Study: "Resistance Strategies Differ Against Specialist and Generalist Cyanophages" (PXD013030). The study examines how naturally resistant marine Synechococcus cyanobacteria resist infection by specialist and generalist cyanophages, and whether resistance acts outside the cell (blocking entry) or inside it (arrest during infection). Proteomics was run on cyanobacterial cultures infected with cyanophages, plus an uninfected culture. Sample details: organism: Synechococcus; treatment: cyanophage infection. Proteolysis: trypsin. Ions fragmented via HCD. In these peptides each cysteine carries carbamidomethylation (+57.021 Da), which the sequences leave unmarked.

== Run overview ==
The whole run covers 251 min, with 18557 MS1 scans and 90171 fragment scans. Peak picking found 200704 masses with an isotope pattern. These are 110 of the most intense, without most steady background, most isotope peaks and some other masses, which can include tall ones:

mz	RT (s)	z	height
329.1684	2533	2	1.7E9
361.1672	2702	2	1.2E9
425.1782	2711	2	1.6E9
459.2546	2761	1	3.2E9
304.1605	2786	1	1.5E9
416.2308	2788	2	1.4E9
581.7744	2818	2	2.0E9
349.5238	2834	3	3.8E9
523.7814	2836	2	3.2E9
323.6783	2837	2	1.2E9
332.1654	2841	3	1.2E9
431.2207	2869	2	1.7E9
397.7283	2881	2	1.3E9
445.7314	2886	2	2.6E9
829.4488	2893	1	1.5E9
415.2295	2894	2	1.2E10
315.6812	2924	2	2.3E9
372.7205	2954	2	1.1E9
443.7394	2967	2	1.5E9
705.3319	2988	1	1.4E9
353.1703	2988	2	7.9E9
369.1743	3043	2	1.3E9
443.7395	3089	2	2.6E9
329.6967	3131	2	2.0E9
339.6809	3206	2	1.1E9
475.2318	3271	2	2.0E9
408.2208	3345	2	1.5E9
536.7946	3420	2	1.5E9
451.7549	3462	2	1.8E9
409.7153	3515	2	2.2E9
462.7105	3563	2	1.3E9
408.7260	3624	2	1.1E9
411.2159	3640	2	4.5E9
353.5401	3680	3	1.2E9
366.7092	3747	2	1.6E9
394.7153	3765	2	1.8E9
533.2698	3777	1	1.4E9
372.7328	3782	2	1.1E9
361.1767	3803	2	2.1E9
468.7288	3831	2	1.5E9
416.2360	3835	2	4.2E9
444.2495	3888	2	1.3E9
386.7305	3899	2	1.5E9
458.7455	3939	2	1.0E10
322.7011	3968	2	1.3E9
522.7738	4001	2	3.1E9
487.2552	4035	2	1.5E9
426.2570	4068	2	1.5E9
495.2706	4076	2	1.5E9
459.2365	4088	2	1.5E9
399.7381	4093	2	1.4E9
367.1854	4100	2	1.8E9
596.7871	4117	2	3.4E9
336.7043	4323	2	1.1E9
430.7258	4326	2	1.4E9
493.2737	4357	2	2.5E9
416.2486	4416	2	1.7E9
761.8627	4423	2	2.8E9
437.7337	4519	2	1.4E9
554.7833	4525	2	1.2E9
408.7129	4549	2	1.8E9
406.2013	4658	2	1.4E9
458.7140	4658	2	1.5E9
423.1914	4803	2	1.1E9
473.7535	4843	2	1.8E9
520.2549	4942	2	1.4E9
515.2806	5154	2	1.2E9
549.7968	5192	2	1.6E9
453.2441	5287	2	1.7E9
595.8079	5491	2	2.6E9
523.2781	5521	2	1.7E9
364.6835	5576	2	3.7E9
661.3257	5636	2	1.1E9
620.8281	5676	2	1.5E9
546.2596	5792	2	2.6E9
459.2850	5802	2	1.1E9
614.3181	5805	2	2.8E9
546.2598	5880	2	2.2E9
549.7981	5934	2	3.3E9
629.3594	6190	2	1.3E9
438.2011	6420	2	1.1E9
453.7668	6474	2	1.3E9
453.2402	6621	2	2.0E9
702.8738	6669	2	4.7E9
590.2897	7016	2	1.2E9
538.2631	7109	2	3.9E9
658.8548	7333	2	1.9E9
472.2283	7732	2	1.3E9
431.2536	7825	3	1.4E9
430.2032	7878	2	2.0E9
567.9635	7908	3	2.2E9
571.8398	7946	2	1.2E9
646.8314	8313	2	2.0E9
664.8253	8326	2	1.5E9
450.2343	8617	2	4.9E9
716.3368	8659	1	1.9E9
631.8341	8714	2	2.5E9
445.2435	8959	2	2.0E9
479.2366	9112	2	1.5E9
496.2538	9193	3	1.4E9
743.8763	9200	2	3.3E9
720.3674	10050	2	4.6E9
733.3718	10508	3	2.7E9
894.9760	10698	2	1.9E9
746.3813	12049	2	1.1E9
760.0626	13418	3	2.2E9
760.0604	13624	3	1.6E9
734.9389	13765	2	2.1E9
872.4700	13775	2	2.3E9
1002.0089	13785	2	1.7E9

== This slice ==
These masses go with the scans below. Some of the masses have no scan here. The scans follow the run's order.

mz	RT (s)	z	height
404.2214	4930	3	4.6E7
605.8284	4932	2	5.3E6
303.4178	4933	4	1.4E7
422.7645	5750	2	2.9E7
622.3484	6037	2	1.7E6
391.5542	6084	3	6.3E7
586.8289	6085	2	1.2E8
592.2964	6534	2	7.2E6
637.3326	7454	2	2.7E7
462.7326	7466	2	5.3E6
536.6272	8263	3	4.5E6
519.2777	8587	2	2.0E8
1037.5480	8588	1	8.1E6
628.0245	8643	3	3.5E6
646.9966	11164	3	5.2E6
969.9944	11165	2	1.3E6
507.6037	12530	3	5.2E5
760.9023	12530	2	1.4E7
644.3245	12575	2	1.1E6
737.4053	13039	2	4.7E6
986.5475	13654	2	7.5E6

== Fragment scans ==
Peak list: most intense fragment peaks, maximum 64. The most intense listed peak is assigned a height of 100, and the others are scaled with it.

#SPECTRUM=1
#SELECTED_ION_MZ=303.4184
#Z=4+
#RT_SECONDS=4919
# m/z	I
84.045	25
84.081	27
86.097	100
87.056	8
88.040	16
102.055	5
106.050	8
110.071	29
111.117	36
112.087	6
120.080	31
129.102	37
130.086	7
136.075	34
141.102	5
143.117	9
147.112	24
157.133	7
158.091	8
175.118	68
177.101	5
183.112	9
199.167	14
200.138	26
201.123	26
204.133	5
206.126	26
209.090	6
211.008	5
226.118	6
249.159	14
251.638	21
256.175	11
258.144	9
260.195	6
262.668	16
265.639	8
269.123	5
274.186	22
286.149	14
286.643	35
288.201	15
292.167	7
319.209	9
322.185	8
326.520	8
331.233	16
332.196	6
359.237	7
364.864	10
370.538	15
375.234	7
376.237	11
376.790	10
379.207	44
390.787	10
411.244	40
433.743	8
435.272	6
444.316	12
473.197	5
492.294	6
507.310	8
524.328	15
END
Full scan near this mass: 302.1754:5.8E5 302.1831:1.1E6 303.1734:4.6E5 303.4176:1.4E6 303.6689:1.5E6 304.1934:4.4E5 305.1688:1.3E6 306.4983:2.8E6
Peak identities: y1 +R = 175.12, y2 +V = 274.19, y3 +H = 411.24, y3^2 = 206.13, y4 +L = 524.33, y4^2 = 262.67, y5^2 +L = 319.21, y7^2 +ND = 433.74, y8^3 +K = 332.20, y9^3 +D = 370.54, y1-NH3 = 158.09, y2-H2O = 256.18, int. DKND = 473.20, imm. K-NH3 = 84.08, imm. L/I = 86.10, imm. N = 87.06, imm. D = 88.04, imm. H = 110.07, imm. R-NH3 = 112.09
Candidate: TDKNDLLHVR - secure

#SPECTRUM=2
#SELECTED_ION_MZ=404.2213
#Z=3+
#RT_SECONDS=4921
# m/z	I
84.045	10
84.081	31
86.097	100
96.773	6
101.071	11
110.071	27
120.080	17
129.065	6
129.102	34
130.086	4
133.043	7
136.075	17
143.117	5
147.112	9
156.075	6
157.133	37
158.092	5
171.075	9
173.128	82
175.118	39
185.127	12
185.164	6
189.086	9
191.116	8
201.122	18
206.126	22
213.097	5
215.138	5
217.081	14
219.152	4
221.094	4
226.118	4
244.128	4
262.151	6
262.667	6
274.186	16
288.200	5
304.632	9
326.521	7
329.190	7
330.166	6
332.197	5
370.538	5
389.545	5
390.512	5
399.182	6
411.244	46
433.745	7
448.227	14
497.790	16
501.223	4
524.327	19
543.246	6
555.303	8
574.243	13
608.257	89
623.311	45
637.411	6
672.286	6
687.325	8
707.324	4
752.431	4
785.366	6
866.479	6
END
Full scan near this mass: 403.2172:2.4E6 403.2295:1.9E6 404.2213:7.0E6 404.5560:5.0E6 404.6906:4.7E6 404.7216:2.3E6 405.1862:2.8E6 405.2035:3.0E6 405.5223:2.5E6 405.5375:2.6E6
The same neutral mass as scan 1, in a different charge state and at about the same time. Shared peaks include that scan's y2, y3, y3^2, y4, y4^2, y7^2, y8^3 and y9^3.
Peak identities: y1 +R = 175.12, y2 +V = 274.19, y3 +H = 411.24, y3^2 = 206.13, y4 +L = 524.33, y4^2 = 262.67, y5 +L = 637.41, y6 +D = 752.43, y7 +N = 866.48, y7^2 = 433.75, y8^2 +K = 497.79, y8^3 = 332.20, y9^2 +D = 555.30, y9^3 = 370.54, b2 +TD = 217.08, b5 +KND = 574.24, b6 +L = 687.33, y1-NH3 = 158.09, a2 = 189.09, imm. K-NH3 = 84.08, imm. L/I = 86.10, imm. H = 110.07
Candidate: TDKNDLLHVR - secure

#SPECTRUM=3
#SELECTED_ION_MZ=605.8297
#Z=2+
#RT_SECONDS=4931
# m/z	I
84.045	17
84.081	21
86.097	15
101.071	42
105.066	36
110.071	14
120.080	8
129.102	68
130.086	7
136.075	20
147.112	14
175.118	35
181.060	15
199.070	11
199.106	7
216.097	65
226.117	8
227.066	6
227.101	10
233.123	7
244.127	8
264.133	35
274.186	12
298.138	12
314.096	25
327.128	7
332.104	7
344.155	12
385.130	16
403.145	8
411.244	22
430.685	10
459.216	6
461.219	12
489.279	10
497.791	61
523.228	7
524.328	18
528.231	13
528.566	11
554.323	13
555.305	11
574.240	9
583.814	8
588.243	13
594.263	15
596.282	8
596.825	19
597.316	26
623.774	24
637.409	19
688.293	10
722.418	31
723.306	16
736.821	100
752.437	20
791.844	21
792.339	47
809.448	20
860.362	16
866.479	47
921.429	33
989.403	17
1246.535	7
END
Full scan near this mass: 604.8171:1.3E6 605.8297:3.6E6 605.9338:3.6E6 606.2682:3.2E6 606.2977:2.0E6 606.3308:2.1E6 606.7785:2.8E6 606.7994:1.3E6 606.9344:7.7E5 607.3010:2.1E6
Same neutral mass as scan 1, in a different charge state and at about the same time. Shared peaks include that scan's y1, y2, y3 and y4.
Peak identities: y1 +R = 175.12, y2 +V = 274.19, y3 +H = 411.24, y4 +L = 524.33, y5 +L = 637.41, y6 +D = 752.44, y7 +N = 866.48, y8^2 +K = 497.79, y9^2 +D = 555.31, b4 = 459.22, b5 +D = 574.24, y8-NH3^2 = 489.28, b2-H2O = 199.07, prec-H2O^2 = 596.83, prec-NH3^2 = 597.32, imm. K-NH3 = 84.08, imm. L/I = 86.10, imm. H = 110.07
Candidate: TDKNDLLHVR - secure

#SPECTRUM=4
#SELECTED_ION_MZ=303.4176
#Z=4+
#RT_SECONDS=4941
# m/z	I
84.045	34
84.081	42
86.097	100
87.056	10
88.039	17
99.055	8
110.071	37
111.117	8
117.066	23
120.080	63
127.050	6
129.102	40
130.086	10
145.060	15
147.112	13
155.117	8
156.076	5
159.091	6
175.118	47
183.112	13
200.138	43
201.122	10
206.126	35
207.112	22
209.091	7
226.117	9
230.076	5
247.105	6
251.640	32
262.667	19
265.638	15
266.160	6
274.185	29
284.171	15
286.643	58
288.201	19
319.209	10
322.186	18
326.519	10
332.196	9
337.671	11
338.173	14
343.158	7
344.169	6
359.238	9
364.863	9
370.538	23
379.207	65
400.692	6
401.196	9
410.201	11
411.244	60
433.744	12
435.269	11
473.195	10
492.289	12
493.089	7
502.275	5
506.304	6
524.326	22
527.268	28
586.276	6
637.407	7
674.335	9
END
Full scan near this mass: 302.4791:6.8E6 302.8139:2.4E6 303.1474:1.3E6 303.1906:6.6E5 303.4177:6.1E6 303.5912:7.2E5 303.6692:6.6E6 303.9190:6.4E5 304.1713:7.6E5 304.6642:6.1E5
The same neutral mass as scan 2, in a different charge state and at about the same time. Shared peaks include that scan's y3, y3^2, y4, y4^2, y5, y7^2, y8^3 and y9^3.
Peak identities: y1 +R = 175.12, y2 +V = 274.19, y3 +H = 411.24, y3^2 = 206.13, y4 +L = 524.33, y4^2 = 262.67, y5 +L = 637.41, y5^2 = 319.21, y7^2 +ND = 433.74, y8^3 +K = 332.20, y9^3 +D = 370.54, b6^2 = 344.17, int. NDL = 343.16, int. DKND = 473.20, imm. K-NH3 = 84.08, imm. L/I = 86.10, imm. N = 87.06, imm. D = 88.04, imm. H = 110.07
Candidate: TDKNDLLHVR - secure

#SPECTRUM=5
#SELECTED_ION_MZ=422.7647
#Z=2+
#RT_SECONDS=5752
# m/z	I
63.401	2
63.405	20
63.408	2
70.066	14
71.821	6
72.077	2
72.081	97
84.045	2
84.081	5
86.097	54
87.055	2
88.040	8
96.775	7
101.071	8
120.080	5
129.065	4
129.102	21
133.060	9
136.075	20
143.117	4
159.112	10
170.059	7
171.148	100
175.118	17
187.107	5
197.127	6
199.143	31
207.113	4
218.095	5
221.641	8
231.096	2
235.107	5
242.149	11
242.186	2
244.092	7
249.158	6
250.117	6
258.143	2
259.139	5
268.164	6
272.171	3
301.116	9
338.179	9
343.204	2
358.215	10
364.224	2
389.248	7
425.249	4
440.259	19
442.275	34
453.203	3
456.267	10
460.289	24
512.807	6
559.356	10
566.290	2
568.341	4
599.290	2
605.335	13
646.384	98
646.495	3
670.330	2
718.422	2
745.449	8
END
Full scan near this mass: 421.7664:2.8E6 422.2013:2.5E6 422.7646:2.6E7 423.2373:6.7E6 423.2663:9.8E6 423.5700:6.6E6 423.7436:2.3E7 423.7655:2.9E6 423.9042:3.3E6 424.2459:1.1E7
Peak identities: y1 +R = 175.12, y3 +LT = 389.25, y4 +A = 460.29, y5 +V = 559.36, y6 +S = 646.38, y7 +V = 745.45, b2 +VV = 199.14, y2-NH3 = 259.14, y4-H2O = 442.28, y4-H2O^2 = 221.64, y7-H2O^2 = 364.22, b3-H2O = 268.16, a2 = 171.15, int. VS-CO = 159.11, int. VS = 187.11, int. SVA = 258.14, imm. V = 72.08, imm. L/I = 86.10
Candidate: VVSVALTR - secure

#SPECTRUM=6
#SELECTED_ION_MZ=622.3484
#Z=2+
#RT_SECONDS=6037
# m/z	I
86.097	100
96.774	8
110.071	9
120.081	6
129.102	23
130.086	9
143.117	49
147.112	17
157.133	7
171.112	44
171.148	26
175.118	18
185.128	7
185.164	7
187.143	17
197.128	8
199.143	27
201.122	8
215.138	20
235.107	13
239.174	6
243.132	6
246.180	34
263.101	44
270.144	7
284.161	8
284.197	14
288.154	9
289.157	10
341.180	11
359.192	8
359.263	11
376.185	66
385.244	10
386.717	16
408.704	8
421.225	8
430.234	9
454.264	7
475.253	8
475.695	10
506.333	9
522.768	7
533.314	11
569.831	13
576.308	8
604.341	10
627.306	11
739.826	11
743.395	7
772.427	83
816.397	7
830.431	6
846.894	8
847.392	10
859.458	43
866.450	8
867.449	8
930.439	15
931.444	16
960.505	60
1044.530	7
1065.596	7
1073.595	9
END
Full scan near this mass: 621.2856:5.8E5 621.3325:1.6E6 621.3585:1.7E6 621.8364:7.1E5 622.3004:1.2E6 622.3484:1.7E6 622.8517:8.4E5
Peak identities: y1 +R = 175.12, y5 = 576.31, y7 +PV = 772.43, y7^2 = 386.72, y8 +S = 859.46, y8^2 = 430.23, y9 +T = 960.51, y10 +I = 1073.60, b2 +VA = 171.11, b3 +I = 284.20, b4 +T = 385.24, y8-H2O^2 = 421.23, b5-H2O = 454.26, a2 = 143.12, int. AI-CO = 157.13, int. AI = 185.13, int. IT-CO = 187.14, int. PV = 197.13, int. IT = 215.14, int. SPV = 284.16, imm. L/I = 86.10
Candidate: VAITSPVAQTTR - probable

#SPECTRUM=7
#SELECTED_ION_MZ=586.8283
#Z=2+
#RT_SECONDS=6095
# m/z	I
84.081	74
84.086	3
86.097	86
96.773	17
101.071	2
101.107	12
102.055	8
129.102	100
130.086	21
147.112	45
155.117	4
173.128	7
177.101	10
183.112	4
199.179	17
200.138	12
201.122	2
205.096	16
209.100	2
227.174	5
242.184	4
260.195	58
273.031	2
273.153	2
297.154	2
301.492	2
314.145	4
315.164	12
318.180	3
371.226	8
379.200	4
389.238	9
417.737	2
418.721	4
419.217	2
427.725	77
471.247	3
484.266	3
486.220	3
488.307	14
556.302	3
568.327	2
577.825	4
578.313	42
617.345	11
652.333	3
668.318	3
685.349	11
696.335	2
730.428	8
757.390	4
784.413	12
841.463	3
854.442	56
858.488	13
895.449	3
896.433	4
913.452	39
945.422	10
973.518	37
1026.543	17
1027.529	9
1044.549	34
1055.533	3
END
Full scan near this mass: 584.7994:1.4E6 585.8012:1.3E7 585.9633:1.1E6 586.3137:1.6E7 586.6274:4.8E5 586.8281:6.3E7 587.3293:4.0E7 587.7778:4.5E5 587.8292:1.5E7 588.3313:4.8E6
Peak identities: y1 +K = 147.11, y2 +L = 260.20, y3 +E = 389.24, y4 +V = 488.31, y5 +E = 617.35, y6 +L = 730.43, y7 +Q = 858.49, y8 +D = 973.52, y9 +A = 1044.55, b2 +KA = 200.14, b3 +D = 315.16, b5 +QL = 556.30, b6 +E = 685.35, b7 +V = 784.41, b8 +E = 913.45, b9 +L = 1026.54, y1-H2O = 129.10, y1-NH3 = 130.09, y2-H2O = 242.18, y3-H2O = 371.23, y7-NH3 = 841.46, y9-NH3 = 1027.53, b2-NH3 = 183.11, b3-H2O = 297.15, b6-NH3 = 668.32, b8-H2O = 895.45, b8-NH3 = 896.43, a1 = 101.11, prec-H2O^2 = 577.83, prec-NH3^2 = 578.31, imm. K-NH3 = 84.08, imm. L/I = 86.10, imm. Q = 101.07, imm. E = 102.06
Candidate: KADQLEVELK - secure

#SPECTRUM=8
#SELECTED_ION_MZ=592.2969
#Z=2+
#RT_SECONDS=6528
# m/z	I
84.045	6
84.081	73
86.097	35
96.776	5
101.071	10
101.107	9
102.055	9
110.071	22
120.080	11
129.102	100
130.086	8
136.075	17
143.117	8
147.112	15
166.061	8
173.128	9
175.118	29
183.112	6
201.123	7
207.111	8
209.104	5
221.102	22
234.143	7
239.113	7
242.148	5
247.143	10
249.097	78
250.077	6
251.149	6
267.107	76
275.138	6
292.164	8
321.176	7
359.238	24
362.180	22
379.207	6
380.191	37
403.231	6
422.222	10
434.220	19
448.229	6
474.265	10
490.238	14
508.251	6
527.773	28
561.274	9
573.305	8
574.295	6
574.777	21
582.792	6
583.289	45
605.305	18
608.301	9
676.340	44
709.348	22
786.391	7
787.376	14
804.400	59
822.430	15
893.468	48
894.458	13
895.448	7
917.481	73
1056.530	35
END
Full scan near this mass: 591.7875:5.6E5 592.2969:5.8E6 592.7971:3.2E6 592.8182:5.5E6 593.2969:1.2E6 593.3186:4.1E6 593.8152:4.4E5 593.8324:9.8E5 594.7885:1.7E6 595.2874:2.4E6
Peak identities: y1 +R = 175.12, y3 +AL = 359.24, y4 +D = 474.27, y5 +M = 605.31, y6 +A = 676.34, y7 +Q = 804.40, y8 +L = 917.48, y9^2 +H = 527.77, b2 +EH = 267.11, b3 +L = 380.19, b4 +Q = 508.25, y7-H2O = 786.39, y7-NH3 = 787.38, b2-H2O = 249.10, b3-H2O = 362.18, b4-H2O = 490.24, b5-H2O = 561.27, a1 = 102.06, a2 = 239.11, prec-H2O^2 = 583.29, int. LQ = 242.15, int. HL = 251.15, int. HLQ = 379.21, imm. E-H2O = 84.05, imm. L/I = 86.10, imm. Q = 101.07, imm. H = 110.07
Candidate: EHLQAMDALR - secure

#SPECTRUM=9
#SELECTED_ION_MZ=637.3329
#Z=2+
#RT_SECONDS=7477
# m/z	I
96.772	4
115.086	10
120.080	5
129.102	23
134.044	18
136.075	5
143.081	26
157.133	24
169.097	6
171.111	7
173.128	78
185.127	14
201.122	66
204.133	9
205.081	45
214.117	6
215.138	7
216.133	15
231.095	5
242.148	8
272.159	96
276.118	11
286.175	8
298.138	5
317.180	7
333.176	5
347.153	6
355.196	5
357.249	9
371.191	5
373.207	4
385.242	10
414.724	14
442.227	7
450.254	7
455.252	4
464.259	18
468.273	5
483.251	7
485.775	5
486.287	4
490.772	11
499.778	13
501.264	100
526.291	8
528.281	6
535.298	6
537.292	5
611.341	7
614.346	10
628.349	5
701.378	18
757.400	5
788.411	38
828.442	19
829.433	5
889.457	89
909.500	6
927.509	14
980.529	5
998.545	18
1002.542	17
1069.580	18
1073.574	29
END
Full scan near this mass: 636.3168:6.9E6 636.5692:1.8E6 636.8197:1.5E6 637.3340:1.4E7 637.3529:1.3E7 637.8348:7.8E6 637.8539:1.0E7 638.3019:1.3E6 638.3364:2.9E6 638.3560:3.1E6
Peak identities: y1 +D = 134.04, y2 +A = 205.08, y3 +A = 276.12, y4 +A = 347.15, b2 +SK = 216.13, b3 +T = 317.18, b7 = 757.40, b8 +A = 828.44, b8^2 = 414.72, b9 +V = 927.51, b9^2 = 464.26, b10 +A = 998.55, b10^2 = 499.78, b11 +A = 1069.58, b11^2 = 535.30, b6-NH3 = 611.34, b9-H2O = 909.50, b9-H2O^2 = 455.25, b10-H2O = 980.53, b10-H2O^2 = 490.77, b11-H2O^2 = 526.29, int. AAA = 214.12, int. AVA = 242.15, int. EAVA = 371.19
Candidate: SKTPLTEAVAAAD - secure

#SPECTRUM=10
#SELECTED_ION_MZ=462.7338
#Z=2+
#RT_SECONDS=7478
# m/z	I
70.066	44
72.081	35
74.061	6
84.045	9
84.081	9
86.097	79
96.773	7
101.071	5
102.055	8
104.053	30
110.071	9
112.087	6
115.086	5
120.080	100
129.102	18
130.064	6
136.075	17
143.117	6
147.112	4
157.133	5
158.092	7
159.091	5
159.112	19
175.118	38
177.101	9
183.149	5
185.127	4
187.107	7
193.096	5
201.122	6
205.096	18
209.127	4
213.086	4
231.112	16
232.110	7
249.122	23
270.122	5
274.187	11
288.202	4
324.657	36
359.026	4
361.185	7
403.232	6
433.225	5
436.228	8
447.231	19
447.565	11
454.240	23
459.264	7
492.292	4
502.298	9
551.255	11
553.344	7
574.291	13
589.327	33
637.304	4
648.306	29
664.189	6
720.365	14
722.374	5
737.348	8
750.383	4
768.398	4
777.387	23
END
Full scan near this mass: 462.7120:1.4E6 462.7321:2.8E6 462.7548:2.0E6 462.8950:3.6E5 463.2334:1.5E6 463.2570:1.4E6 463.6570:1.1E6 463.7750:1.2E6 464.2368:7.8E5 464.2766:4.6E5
Peak identities: y1 +R = 175.12, y2 +V = 274.19, y3 +E = 403.23, y4 +V = 502.30, y5 +S = 589.33, y6 +M = 720.37, y7 +G = 777.39, b2 +FG = 205.10, y1-NH3 = 158.09, a2 = 177.10, imm. V = 72.08, imm. E-H2O = 84.05, imm. E = 102.06, imm. M = 104.05, imm. R-NH3 = 112.09, imm. F = 120.08
Candidate: FGMSVEVR - secure

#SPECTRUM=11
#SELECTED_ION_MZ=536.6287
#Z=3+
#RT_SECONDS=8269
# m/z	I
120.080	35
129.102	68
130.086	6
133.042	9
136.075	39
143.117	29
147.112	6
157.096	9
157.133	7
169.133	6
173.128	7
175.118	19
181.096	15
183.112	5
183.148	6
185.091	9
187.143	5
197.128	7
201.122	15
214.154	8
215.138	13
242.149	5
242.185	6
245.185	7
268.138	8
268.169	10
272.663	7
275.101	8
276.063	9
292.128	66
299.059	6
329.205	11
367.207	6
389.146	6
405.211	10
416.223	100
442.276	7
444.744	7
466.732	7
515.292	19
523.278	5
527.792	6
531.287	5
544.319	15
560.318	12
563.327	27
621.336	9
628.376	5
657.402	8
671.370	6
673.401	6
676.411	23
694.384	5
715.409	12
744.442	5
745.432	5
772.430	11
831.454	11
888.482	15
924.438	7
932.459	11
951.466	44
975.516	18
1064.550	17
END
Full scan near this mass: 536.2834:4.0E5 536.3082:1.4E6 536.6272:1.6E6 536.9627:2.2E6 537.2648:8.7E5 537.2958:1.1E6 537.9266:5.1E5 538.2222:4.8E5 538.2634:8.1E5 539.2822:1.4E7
Peak identities: y1 +R = 175.12, y4 +PSG = 416.22, y5 +K = 544.32, y5^2 = 272.66, y6 +L = 657.40, y6^2 = 329.21, y7 +D = 772.43, y8 +C = 932.46, y8^2 = 466.73, y9^2 +I = 523.28, y11^2 +PV = 621.34, b2 +(pyro)-QR = 268.14, b3 +V = 367.21, b5 +PV = 563.33, b6 +I = 676.41, b8 +CD = 951.47, b9 +L = 1064.55, int. ICD = 389.15, imm. C(cam) = 133.04
Candidate: (pyro)-QRVPVICDLKPSGR - secure

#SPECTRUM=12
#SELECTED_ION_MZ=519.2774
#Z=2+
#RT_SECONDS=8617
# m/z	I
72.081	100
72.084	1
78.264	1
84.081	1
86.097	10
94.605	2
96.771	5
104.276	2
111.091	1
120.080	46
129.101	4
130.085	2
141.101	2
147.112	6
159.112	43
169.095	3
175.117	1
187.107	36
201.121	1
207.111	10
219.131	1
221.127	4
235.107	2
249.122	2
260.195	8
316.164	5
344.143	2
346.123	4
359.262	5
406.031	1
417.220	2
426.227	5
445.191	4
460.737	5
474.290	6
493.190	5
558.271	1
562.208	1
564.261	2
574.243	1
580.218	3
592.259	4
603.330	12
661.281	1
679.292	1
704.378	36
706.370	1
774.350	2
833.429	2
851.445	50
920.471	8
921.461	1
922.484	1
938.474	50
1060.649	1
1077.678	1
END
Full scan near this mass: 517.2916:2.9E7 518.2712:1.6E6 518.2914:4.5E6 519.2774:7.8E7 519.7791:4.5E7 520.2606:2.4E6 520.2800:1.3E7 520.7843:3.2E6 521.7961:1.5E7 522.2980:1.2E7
Peak identities: y1 +K = 147.11, y2 +L = 260.20, y3 +V = 359.26, y4 +D = 474.29, y5 +E = 603.33, y6 +T = 704.38, y7 +F = 851.45, y7^2 = 426.23, y8 +S = 938.47, b2 +VS = 187.11, b5 +FTE = 564.26, b6 +D = 679.29, y1-H2O = 129.10, y1-NH3 = 130.09, y7-H2O = 833.43, y7-H2O^2 = 417.22, y8-H2O = 920.47, y8-H2O^2 = 460.74, b2-H2O = 169.10, b3-H2O = 316.16, b6-H2O = 661.28, a2 = 159.11, int. SF-CO = 207.11, int. FT-CO = 221.13, int. SF = 235.11, int. FT = 249.12, int. EDV = 344.14, int. TED = 346.12, int. TEDV = 445.19, int. FTED = 493.19, imm. V = 72.08, imm. K-NH3 = 84.08, imm. L/I = 86.10, imm. F = 120.08
Candidate: VSFTEDVLK - secure

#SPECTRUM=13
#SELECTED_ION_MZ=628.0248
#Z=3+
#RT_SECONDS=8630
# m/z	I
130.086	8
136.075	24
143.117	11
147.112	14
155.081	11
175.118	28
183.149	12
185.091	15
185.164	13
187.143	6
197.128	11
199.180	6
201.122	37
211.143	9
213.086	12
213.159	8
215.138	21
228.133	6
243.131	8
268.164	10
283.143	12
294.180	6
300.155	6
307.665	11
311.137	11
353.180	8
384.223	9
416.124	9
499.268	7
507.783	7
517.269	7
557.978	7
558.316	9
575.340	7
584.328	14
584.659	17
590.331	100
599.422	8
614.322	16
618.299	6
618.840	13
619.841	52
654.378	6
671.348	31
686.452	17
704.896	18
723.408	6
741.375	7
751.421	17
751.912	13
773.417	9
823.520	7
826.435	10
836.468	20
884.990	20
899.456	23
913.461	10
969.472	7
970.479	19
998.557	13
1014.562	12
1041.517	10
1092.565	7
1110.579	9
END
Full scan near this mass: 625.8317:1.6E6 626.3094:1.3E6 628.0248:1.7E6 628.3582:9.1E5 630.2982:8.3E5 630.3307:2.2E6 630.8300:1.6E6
Peak identities: y1 +R = 175.12, y5 = 599.42, y6 +S = 686.45, y7 +H = 823.52, y11^2 = 654.38, y13^2 +GH = 751.42, y15^2 +GI = 836.47, y15^3 = 557.98, y16^2 +P = 884.99, y16^3 = 590.33, b2 +IP = 211.14, b3 +G = 268.16, a2 = 183.15, y15^3+i = 558.32
Candidate: IPGIGHNLQEHSVVLIR - uncertain; alternatively IPGIGHNLQEHSVVLLR - uncertain
These differ only by I and L, which have the same mass.

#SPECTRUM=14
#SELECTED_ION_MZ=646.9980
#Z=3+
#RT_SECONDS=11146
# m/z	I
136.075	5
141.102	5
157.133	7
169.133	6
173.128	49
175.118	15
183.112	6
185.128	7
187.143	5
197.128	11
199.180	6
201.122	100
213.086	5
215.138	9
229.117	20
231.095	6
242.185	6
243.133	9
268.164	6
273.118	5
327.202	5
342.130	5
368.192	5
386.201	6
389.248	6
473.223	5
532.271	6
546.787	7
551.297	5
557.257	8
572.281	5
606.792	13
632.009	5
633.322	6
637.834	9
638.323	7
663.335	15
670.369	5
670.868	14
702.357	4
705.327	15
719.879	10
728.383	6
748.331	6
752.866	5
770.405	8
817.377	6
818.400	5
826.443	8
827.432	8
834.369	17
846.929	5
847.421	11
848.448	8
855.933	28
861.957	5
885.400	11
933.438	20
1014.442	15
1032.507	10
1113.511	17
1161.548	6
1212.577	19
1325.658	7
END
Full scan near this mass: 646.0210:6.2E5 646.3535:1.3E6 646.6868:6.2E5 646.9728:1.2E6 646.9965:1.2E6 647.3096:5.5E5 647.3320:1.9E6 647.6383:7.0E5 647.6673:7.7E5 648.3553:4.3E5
Peak identities: y1 +R = 175.12, y3 +TI = 389.25, y5 +ED = 633.32, y7 +HD = 885.40, y8 +E = 1014.44, y9 +V = 1113.51, y9^2 = 557.26, y10 +V = 1212.58, y10^2 = 606.79, y11 +L = 1325.66, y11^2 = 663.34, y12^2 +L = 719.88, y13^2 +T = 770.41, y15^2 +GN = 855.93, b2 +DL = 229.12, y15-H2O^2 = 846.93, y15-NH3^2 = 847.42, b15-H2O^2 = 817.38, a2 = 201.12, int. TL-CO = 187.14, int. TL-H2O = 197.13, int. TL = 215.14, int. GNT = 273.12, int. LGNT = 386.20
Candidate: DLGNTLLVVEHDEDTIR - uncertain; alternatively DLGNTLIVVEHDEDTIR - uncertain
These differ only by I and L, which have the same mass.

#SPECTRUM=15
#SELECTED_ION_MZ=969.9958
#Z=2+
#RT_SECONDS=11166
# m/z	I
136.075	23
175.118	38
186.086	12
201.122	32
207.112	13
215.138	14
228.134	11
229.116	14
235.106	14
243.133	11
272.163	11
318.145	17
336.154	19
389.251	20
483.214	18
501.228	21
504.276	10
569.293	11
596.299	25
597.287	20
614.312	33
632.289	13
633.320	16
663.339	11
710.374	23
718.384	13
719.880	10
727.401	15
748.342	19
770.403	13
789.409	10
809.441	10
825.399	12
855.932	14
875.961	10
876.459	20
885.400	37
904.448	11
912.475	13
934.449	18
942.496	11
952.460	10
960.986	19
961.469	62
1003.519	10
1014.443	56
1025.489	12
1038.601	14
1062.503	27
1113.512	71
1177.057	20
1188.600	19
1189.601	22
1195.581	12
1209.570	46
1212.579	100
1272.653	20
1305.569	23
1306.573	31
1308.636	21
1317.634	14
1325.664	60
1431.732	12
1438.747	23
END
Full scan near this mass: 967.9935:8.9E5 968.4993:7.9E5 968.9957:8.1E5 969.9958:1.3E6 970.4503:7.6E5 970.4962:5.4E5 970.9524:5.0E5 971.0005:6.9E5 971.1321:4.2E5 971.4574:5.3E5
Peak identities: y1 +R = 175.12, y3 +TI = 389.25, y4 +D = 504.28, y5 +E = 633.32, y6 +D = 748.34, y7 +H = 885.40, y8 +E = 1014.44, y9 +V = 1113.51, y10 +V = 1212.58, y11 +L = 1325.66, y11^2 = 663.34, y12 +L = 1438.75, y12^2 = 719.88, y13^2 +T = 770.40, y15^2 +GN = 855.93, y16^2 +L = 912.48, b2 +DL = 229.12, b5 +GNT = 501.23, b6 +L = 614.31, b7 +L = 727.40, y11-NH3 = 1308.64, b5-H2O = 483.21, b6-H2O = 596.30, b6-NH3 = 597.29, b7-NH3 = 710.37, b8-NH3 = 809.44, a2 = 201.12, prec-H2O^2 = 960.99, prec-NH3^2 = 961.47, int. TL = 215.14
Candidate: DLGNTLLVVEHDEDTIR - uncertain; alternatively DLGNTLIVVEHDEDTIR - uncertain
These differ only by I and L, which have the same mass.

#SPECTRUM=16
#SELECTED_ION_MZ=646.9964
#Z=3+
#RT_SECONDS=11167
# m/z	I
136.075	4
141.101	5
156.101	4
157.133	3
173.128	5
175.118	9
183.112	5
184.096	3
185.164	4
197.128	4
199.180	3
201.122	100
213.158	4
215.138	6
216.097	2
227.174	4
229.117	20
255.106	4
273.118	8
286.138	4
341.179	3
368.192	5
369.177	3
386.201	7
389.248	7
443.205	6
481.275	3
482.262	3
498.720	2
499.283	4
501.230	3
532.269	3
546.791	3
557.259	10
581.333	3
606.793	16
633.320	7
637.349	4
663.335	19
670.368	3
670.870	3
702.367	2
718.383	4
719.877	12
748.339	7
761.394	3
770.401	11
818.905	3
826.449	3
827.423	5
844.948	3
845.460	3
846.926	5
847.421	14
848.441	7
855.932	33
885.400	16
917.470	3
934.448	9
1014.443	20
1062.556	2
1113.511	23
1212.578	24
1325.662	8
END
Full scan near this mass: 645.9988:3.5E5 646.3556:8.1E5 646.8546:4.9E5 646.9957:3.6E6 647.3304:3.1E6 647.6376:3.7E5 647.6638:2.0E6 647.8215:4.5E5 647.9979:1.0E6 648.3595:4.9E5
Peak identities: y1 +R = 175.12, y3 +TI = 389.25, y5 +ED = 633.32, y6 +D = 748.34, y7 +H = 885.40, y7^2 = 443.21, y8 +E = 1014.44, y9 +V = 1113.51, y9^2 = 557.26, y10 +V = 1212.58, y10^2 = 606.79, y11 +L = 1325.66, y11^2 = 663.34, y12^2 +L = 719.88, y13^2 +T = 770.40, y14^2 +N = 827.42, y15^2 +G = 855.93, b2 +DL = 229.12, b3 +G = 286.14, b5 +NT = 501.23, y8-H2O^2 = 498.72, y13-H2O^2 = 761.39, y14-NH3^2 = 818.91, y15-H2O^2 = 846.93, y15-NH3^2 = 847.42, a2 = 201.12, int. LV-CO = 185.16, int. TL-H2O = 197.13, int. LL-CO = 199.18, int. LV = 213.16, int. TL = 215.14, int. NT = 216.10, int. LL = 227.17, int. GNT-H2O = 255.11, int. GNT = 273.12, int. LGNT = 386.20
Candidate: DLGNTLLVVEHDEDTIR - uncertain; alternatively DLGNTLIVVEHDEDTIR - uncertain
These differ only by I and L, which have the same mass.

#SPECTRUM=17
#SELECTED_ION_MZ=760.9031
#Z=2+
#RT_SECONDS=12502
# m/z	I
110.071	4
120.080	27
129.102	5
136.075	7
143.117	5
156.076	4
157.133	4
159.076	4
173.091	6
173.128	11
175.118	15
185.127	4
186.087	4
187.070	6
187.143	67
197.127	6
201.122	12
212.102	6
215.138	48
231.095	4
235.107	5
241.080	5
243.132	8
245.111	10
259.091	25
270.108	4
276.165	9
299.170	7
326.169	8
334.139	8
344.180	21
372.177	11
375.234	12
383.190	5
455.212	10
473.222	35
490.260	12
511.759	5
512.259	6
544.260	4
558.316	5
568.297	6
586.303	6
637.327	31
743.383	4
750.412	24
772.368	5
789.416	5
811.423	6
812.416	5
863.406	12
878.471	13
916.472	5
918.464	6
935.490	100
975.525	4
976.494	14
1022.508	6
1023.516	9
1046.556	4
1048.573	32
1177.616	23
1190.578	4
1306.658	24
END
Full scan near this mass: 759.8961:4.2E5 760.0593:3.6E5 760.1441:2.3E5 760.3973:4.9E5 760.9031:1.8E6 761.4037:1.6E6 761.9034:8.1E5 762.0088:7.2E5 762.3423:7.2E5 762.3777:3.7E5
Peak identities: y1 +R = 175.12, y2 +T = 276.17, y3 +V = 375.23, y4 +D = 490.26, y5 +F = 637.33, y6 +I = 750.41, y7 +Q = 878.47, y8 +G = 935.49, y9 +I = 1048.57, y10 +E = 1177.62, y11 +E = 1306.66, b2 +TL = 215.14, b3 +E = 344.18, b4 +E = 473.22, b5 +I = 586.30, y8-NH3 = 918.46, b2-H2O = 197.13, b3-H2O = 326.17, b4-H2O = 455.21, b5-H2O = 568.30, a2 = 187.14, int. VT-CO = 173.13, int. GQ = 186.09, int. VT = 201.12, int. EE-CO = 231.10, int. EE-H2O = 241.08, int. LE = 243.13, int. EE = 259.09, int. IGQ = 299.17, int. LEE = 372.18, imm. F = 120.08
Candidate: TLEEIGQIFDVTR - probable

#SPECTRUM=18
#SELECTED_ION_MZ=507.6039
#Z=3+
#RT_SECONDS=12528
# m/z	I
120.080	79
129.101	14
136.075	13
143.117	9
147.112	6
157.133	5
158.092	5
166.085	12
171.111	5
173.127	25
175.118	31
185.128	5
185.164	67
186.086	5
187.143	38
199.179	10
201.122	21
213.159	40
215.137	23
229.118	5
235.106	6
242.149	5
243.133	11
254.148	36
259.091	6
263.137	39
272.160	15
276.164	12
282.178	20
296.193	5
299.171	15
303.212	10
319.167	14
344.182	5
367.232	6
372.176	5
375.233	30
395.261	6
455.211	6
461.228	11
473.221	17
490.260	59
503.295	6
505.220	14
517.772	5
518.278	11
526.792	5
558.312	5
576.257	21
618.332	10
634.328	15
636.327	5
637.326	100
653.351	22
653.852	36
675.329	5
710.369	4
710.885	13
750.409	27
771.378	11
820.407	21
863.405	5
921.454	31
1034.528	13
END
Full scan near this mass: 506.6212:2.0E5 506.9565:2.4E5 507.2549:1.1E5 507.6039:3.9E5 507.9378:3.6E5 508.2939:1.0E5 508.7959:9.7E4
Same neutral mass as scan 17, at another charge and at about the same time. Shared peaks include scan 17's b3, b4, y1, y2, y3, y4, y5 and y6.
Peak identities: y1 +R = 175.12, y2 +T = 276.16, y3 +V = 375.23, y4 +D = 490.26, y5 +F = 637.33, y5^2 = 319.17, y6 +I = 750.41, y12^2 = 710.37, b2 +TL = 215.14, b3 +E = 344.18, b4 +E = 473.22, b7 +IGQ = 771.38, y1-NH3 = 158.09, b4-H2O = 455.21, a2 = 187.14, int. IG-CO = 143.12, int. IG = 171.11, int. VT-CO = 173.13, int. GQ = 186.09, int. VT = 201.12, int. QI = 242.15, int. LE = 243.13, int. EE = 259.09, int. IGQ = 299.17, int. LEE = 372.18, imm. F = 120.08
Candidate: TLEEIGQIFDVTR - secure

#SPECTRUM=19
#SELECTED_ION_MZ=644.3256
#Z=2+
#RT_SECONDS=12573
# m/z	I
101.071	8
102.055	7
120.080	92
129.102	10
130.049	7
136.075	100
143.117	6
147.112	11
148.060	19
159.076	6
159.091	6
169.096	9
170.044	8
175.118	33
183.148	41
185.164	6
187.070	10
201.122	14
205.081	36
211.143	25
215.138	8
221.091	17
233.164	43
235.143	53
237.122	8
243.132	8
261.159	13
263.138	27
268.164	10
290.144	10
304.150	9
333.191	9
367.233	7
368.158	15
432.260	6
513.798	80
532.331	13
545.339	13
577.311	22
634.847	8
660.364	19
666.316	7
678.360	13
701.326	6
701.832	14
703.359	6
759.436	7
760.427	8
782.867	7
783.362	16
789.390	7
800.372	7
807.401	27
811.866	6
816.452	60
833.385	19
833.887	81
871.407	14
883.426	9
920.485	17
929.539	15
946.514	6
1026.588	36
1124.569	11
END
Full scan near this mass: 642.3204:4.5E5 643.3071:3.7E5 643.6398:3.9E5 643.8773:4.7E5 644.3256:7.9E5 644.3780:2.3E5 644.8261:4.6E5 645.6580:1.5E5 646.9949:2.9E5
Peak identities: y1 +K = 147.11, y2 +W = 333.19, y4 +PF = 577.31, y5 +T = 678.36, y6 +E = 807.40, y7 +I = 920.49, y9 +GF = 1124.57, b2 +YG = 221.09, b3 +F = 368.16, y1-H2O = 129.10, y6-H2O = 789.39, imm. E = 102.06, imm. F = 120.08, imm. Y = 136.08, imm. W = 159.09
Candidate: YGFIETPFWK - secure

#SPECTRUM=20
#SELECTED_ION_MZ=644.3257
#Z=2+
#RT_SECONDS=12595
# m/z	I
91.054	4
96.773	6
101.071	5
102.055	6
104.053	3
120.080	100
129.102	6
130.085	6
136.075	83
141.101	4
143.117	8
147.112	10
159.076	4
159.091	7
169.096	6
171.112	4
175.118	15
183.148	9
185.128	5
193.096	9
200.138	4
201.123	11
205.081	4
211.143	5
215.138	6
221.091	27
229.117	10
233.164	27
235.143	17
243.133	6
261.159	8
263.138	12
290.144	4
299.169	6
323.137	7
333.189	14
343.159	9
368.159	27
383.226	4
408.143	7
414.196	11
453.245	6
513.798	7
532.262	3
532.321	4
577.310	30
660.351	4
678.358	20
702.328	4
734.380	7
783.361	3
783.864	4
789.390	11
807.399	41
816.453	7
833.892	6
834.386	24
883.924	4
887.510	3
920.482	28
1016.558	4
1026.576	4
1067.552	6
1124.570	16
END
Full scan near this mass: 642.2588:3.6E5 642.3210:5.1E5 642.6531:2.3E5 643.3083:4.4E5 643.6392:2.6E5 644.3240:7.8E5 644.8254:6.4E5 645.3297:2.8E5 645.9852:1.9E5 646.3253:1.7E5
Same precursor as scan 19 and at about the same time. Recurring here: scan 19's b3, y1, y2, y4, y5, y6, y7 and y9.
Peak identities: y1 +K = 147.11, y2 +W = 333.19, y4 +PF = 577.31, y5 +T = 678.36, y6 +E = 807.40, y7 +I = 920.48, y8 +F = 1067.55, y9 +G = 1124.57, b2 +YG = 221.09, b3 +F = 368.16, y1-H2O = 129.10, y1-NH3 = 130.09, y5-H2O = 660.35, y6-H2O = 789.39, a2 = 193.10, int. IE-CO = 215.14, int. FI-CO = 233.16, int. IE = 243.13, int. FI = 261.16, imm. E = 102.06, imm. F = 120.08, imm. Y = 136.08, imm. W = 159.09
Candidate: YGFIETPFWK - secure

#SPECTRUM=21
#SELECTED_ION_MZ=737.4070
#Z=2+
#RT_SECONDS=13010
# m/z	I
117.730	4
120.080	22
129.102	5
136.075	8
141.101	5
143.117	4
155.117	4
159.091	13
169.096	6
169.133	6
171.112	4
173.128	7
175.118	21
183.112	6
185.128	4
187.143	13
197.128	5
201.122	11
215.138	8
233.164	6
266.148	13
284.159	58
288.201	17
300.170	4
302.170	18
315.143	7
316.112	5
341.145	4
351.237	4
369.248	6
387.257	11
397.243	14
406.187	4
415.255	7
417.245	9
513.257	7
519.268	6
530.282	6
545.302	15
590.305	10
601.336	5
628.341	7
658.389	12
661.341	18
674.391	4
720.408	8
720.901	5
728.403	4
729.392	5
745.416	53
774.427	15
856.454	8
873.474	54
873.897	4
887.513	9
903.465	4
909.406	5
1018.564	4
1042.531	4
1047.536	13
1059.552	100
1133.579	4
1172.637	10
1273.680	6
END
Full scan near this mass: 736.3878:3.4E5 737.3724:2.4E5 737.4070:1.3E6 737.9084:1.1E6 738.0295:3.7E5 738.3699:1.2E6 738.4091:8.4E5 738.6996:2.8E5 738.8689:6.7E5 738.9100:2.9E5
Peak identities: y1 +R = 175.12, y2 +L = 288.20, y3 +E = 417.25, y4 +Q = 545.30, y5 +I = 658.39, y6 +S = 745.42, y7 +Q = 873.47, y8 +W = 1059.55, y8^2 = 530.28, y9 +I = 1172.64, y10 +T = 1273.68, b2 +LS = 201.12, b3 +T = 302.17, b4 +I = 415.26, b5 +W = 601.34, b6 +Q = 729.39, y7-NH3 = 856.45, y8-NH3 = 1042.53, y10-H2O^2 = 628.34, b2-H2O = 183.11, b3-H2O = 284.16, b4-H2O = 397.24, a2 = 173.13, a4 = 387.26, prec-H2O^2 = 728.40, int. TI-CO = 187.14, int. TI-H2O = 197.13, int. TI = 215.14, int. IW = 300.17, int. WQ = 315.14, imm. W = 159.09
Candidate: LSTIWQSIQELR - secure

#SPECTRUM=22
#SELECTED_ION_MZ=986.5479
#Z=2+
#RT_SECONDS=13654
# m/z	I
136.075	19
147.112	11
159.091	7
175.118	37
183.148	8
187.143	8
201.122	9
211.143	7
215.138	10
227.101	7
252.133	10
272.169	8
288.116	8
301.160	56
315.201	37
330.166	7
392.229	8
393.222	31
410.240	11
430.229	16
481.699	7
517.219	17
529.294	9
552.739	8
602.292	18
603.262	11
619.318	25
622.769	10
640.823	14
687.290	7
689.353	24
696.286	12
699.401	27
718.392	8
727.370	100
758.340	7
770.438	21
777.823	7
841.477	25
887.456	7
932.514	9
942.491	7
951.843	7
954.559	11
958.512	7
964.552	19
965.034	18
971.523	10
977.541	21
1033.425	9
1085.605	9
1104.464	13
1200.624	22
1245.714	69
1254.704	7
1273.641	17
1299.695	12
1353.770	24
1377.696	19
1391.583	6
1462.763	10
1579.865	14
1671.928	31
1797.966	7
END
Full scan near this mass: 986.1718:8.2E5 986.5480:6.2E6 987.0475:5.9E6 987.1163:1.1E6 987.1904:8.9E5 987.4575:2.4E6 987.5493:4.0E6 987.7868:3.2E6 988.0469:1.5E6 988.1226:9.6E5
Peak identities: y1 +R = 175.12, y3 +AF = 393.22, y5 +PE = 619.32, y6 +V = 718.39, y8 +TL = 932.51, y11 +SLL = 1245.71, y15 = 1671.93, b3 +SGR = 301.16, b7 = 727.37, b12 = 1254.70, b13 +V = 1353.77, b15 +PE = 1579.87, b17 +AF = 1797.97, y5-NH3 = 602.29, prec-H2O^2 = 977.54, int. PI-CO = 183.15, int. IT-CO = 187.14, int. SL = 201.12, int. PI = 211.14, int. IT = 215.14, int. PE = 227.10, int. ITD = 330.17
Candidate: SGRPITDSLLTLVPEAFR - probable

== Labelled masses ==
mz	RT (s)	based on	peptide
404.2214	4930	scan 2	TDKNDLLHVR
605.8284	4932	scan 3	TDKNDLLHVR
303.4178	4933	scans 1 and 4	TDKNDLLHVR
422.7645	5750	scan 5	VVSVALTR
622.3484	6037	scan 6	VAITSPVAQTTR
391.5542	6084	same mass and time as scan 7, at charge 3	KADQLEVELK
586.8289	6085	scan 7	KADQLEVELK
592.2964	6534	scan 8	EHLQAMDALR
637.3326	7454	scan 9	SKTPLTEAVAAAD
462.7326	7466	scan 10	FGMSVEVR
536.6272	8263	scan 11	(pyro)-QRVPVICDLKPSGR
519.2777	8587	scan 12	VSFTEDVLK
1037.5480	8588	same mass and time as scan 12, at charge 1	VSFTEDVLK
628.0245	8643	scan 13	IPGIGHNLQEHSVVLIR (I or L uncertain)
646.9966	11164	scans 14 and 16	DLGNTLLVVEHDEDTIR (I or L uncertain)
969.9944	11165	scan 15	DLGNTLLVVEHDEDTIR (I or L uncertain)
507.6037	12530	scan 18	TLEEIGQIFDVTR
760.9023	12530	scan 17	TLEEIGQIFDVTR
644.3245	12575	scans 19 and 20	YGFIETPFWK
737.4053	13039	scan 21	LSTIWQSIQELR
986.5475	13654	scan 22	SGRPITDSLLTLVPEAFR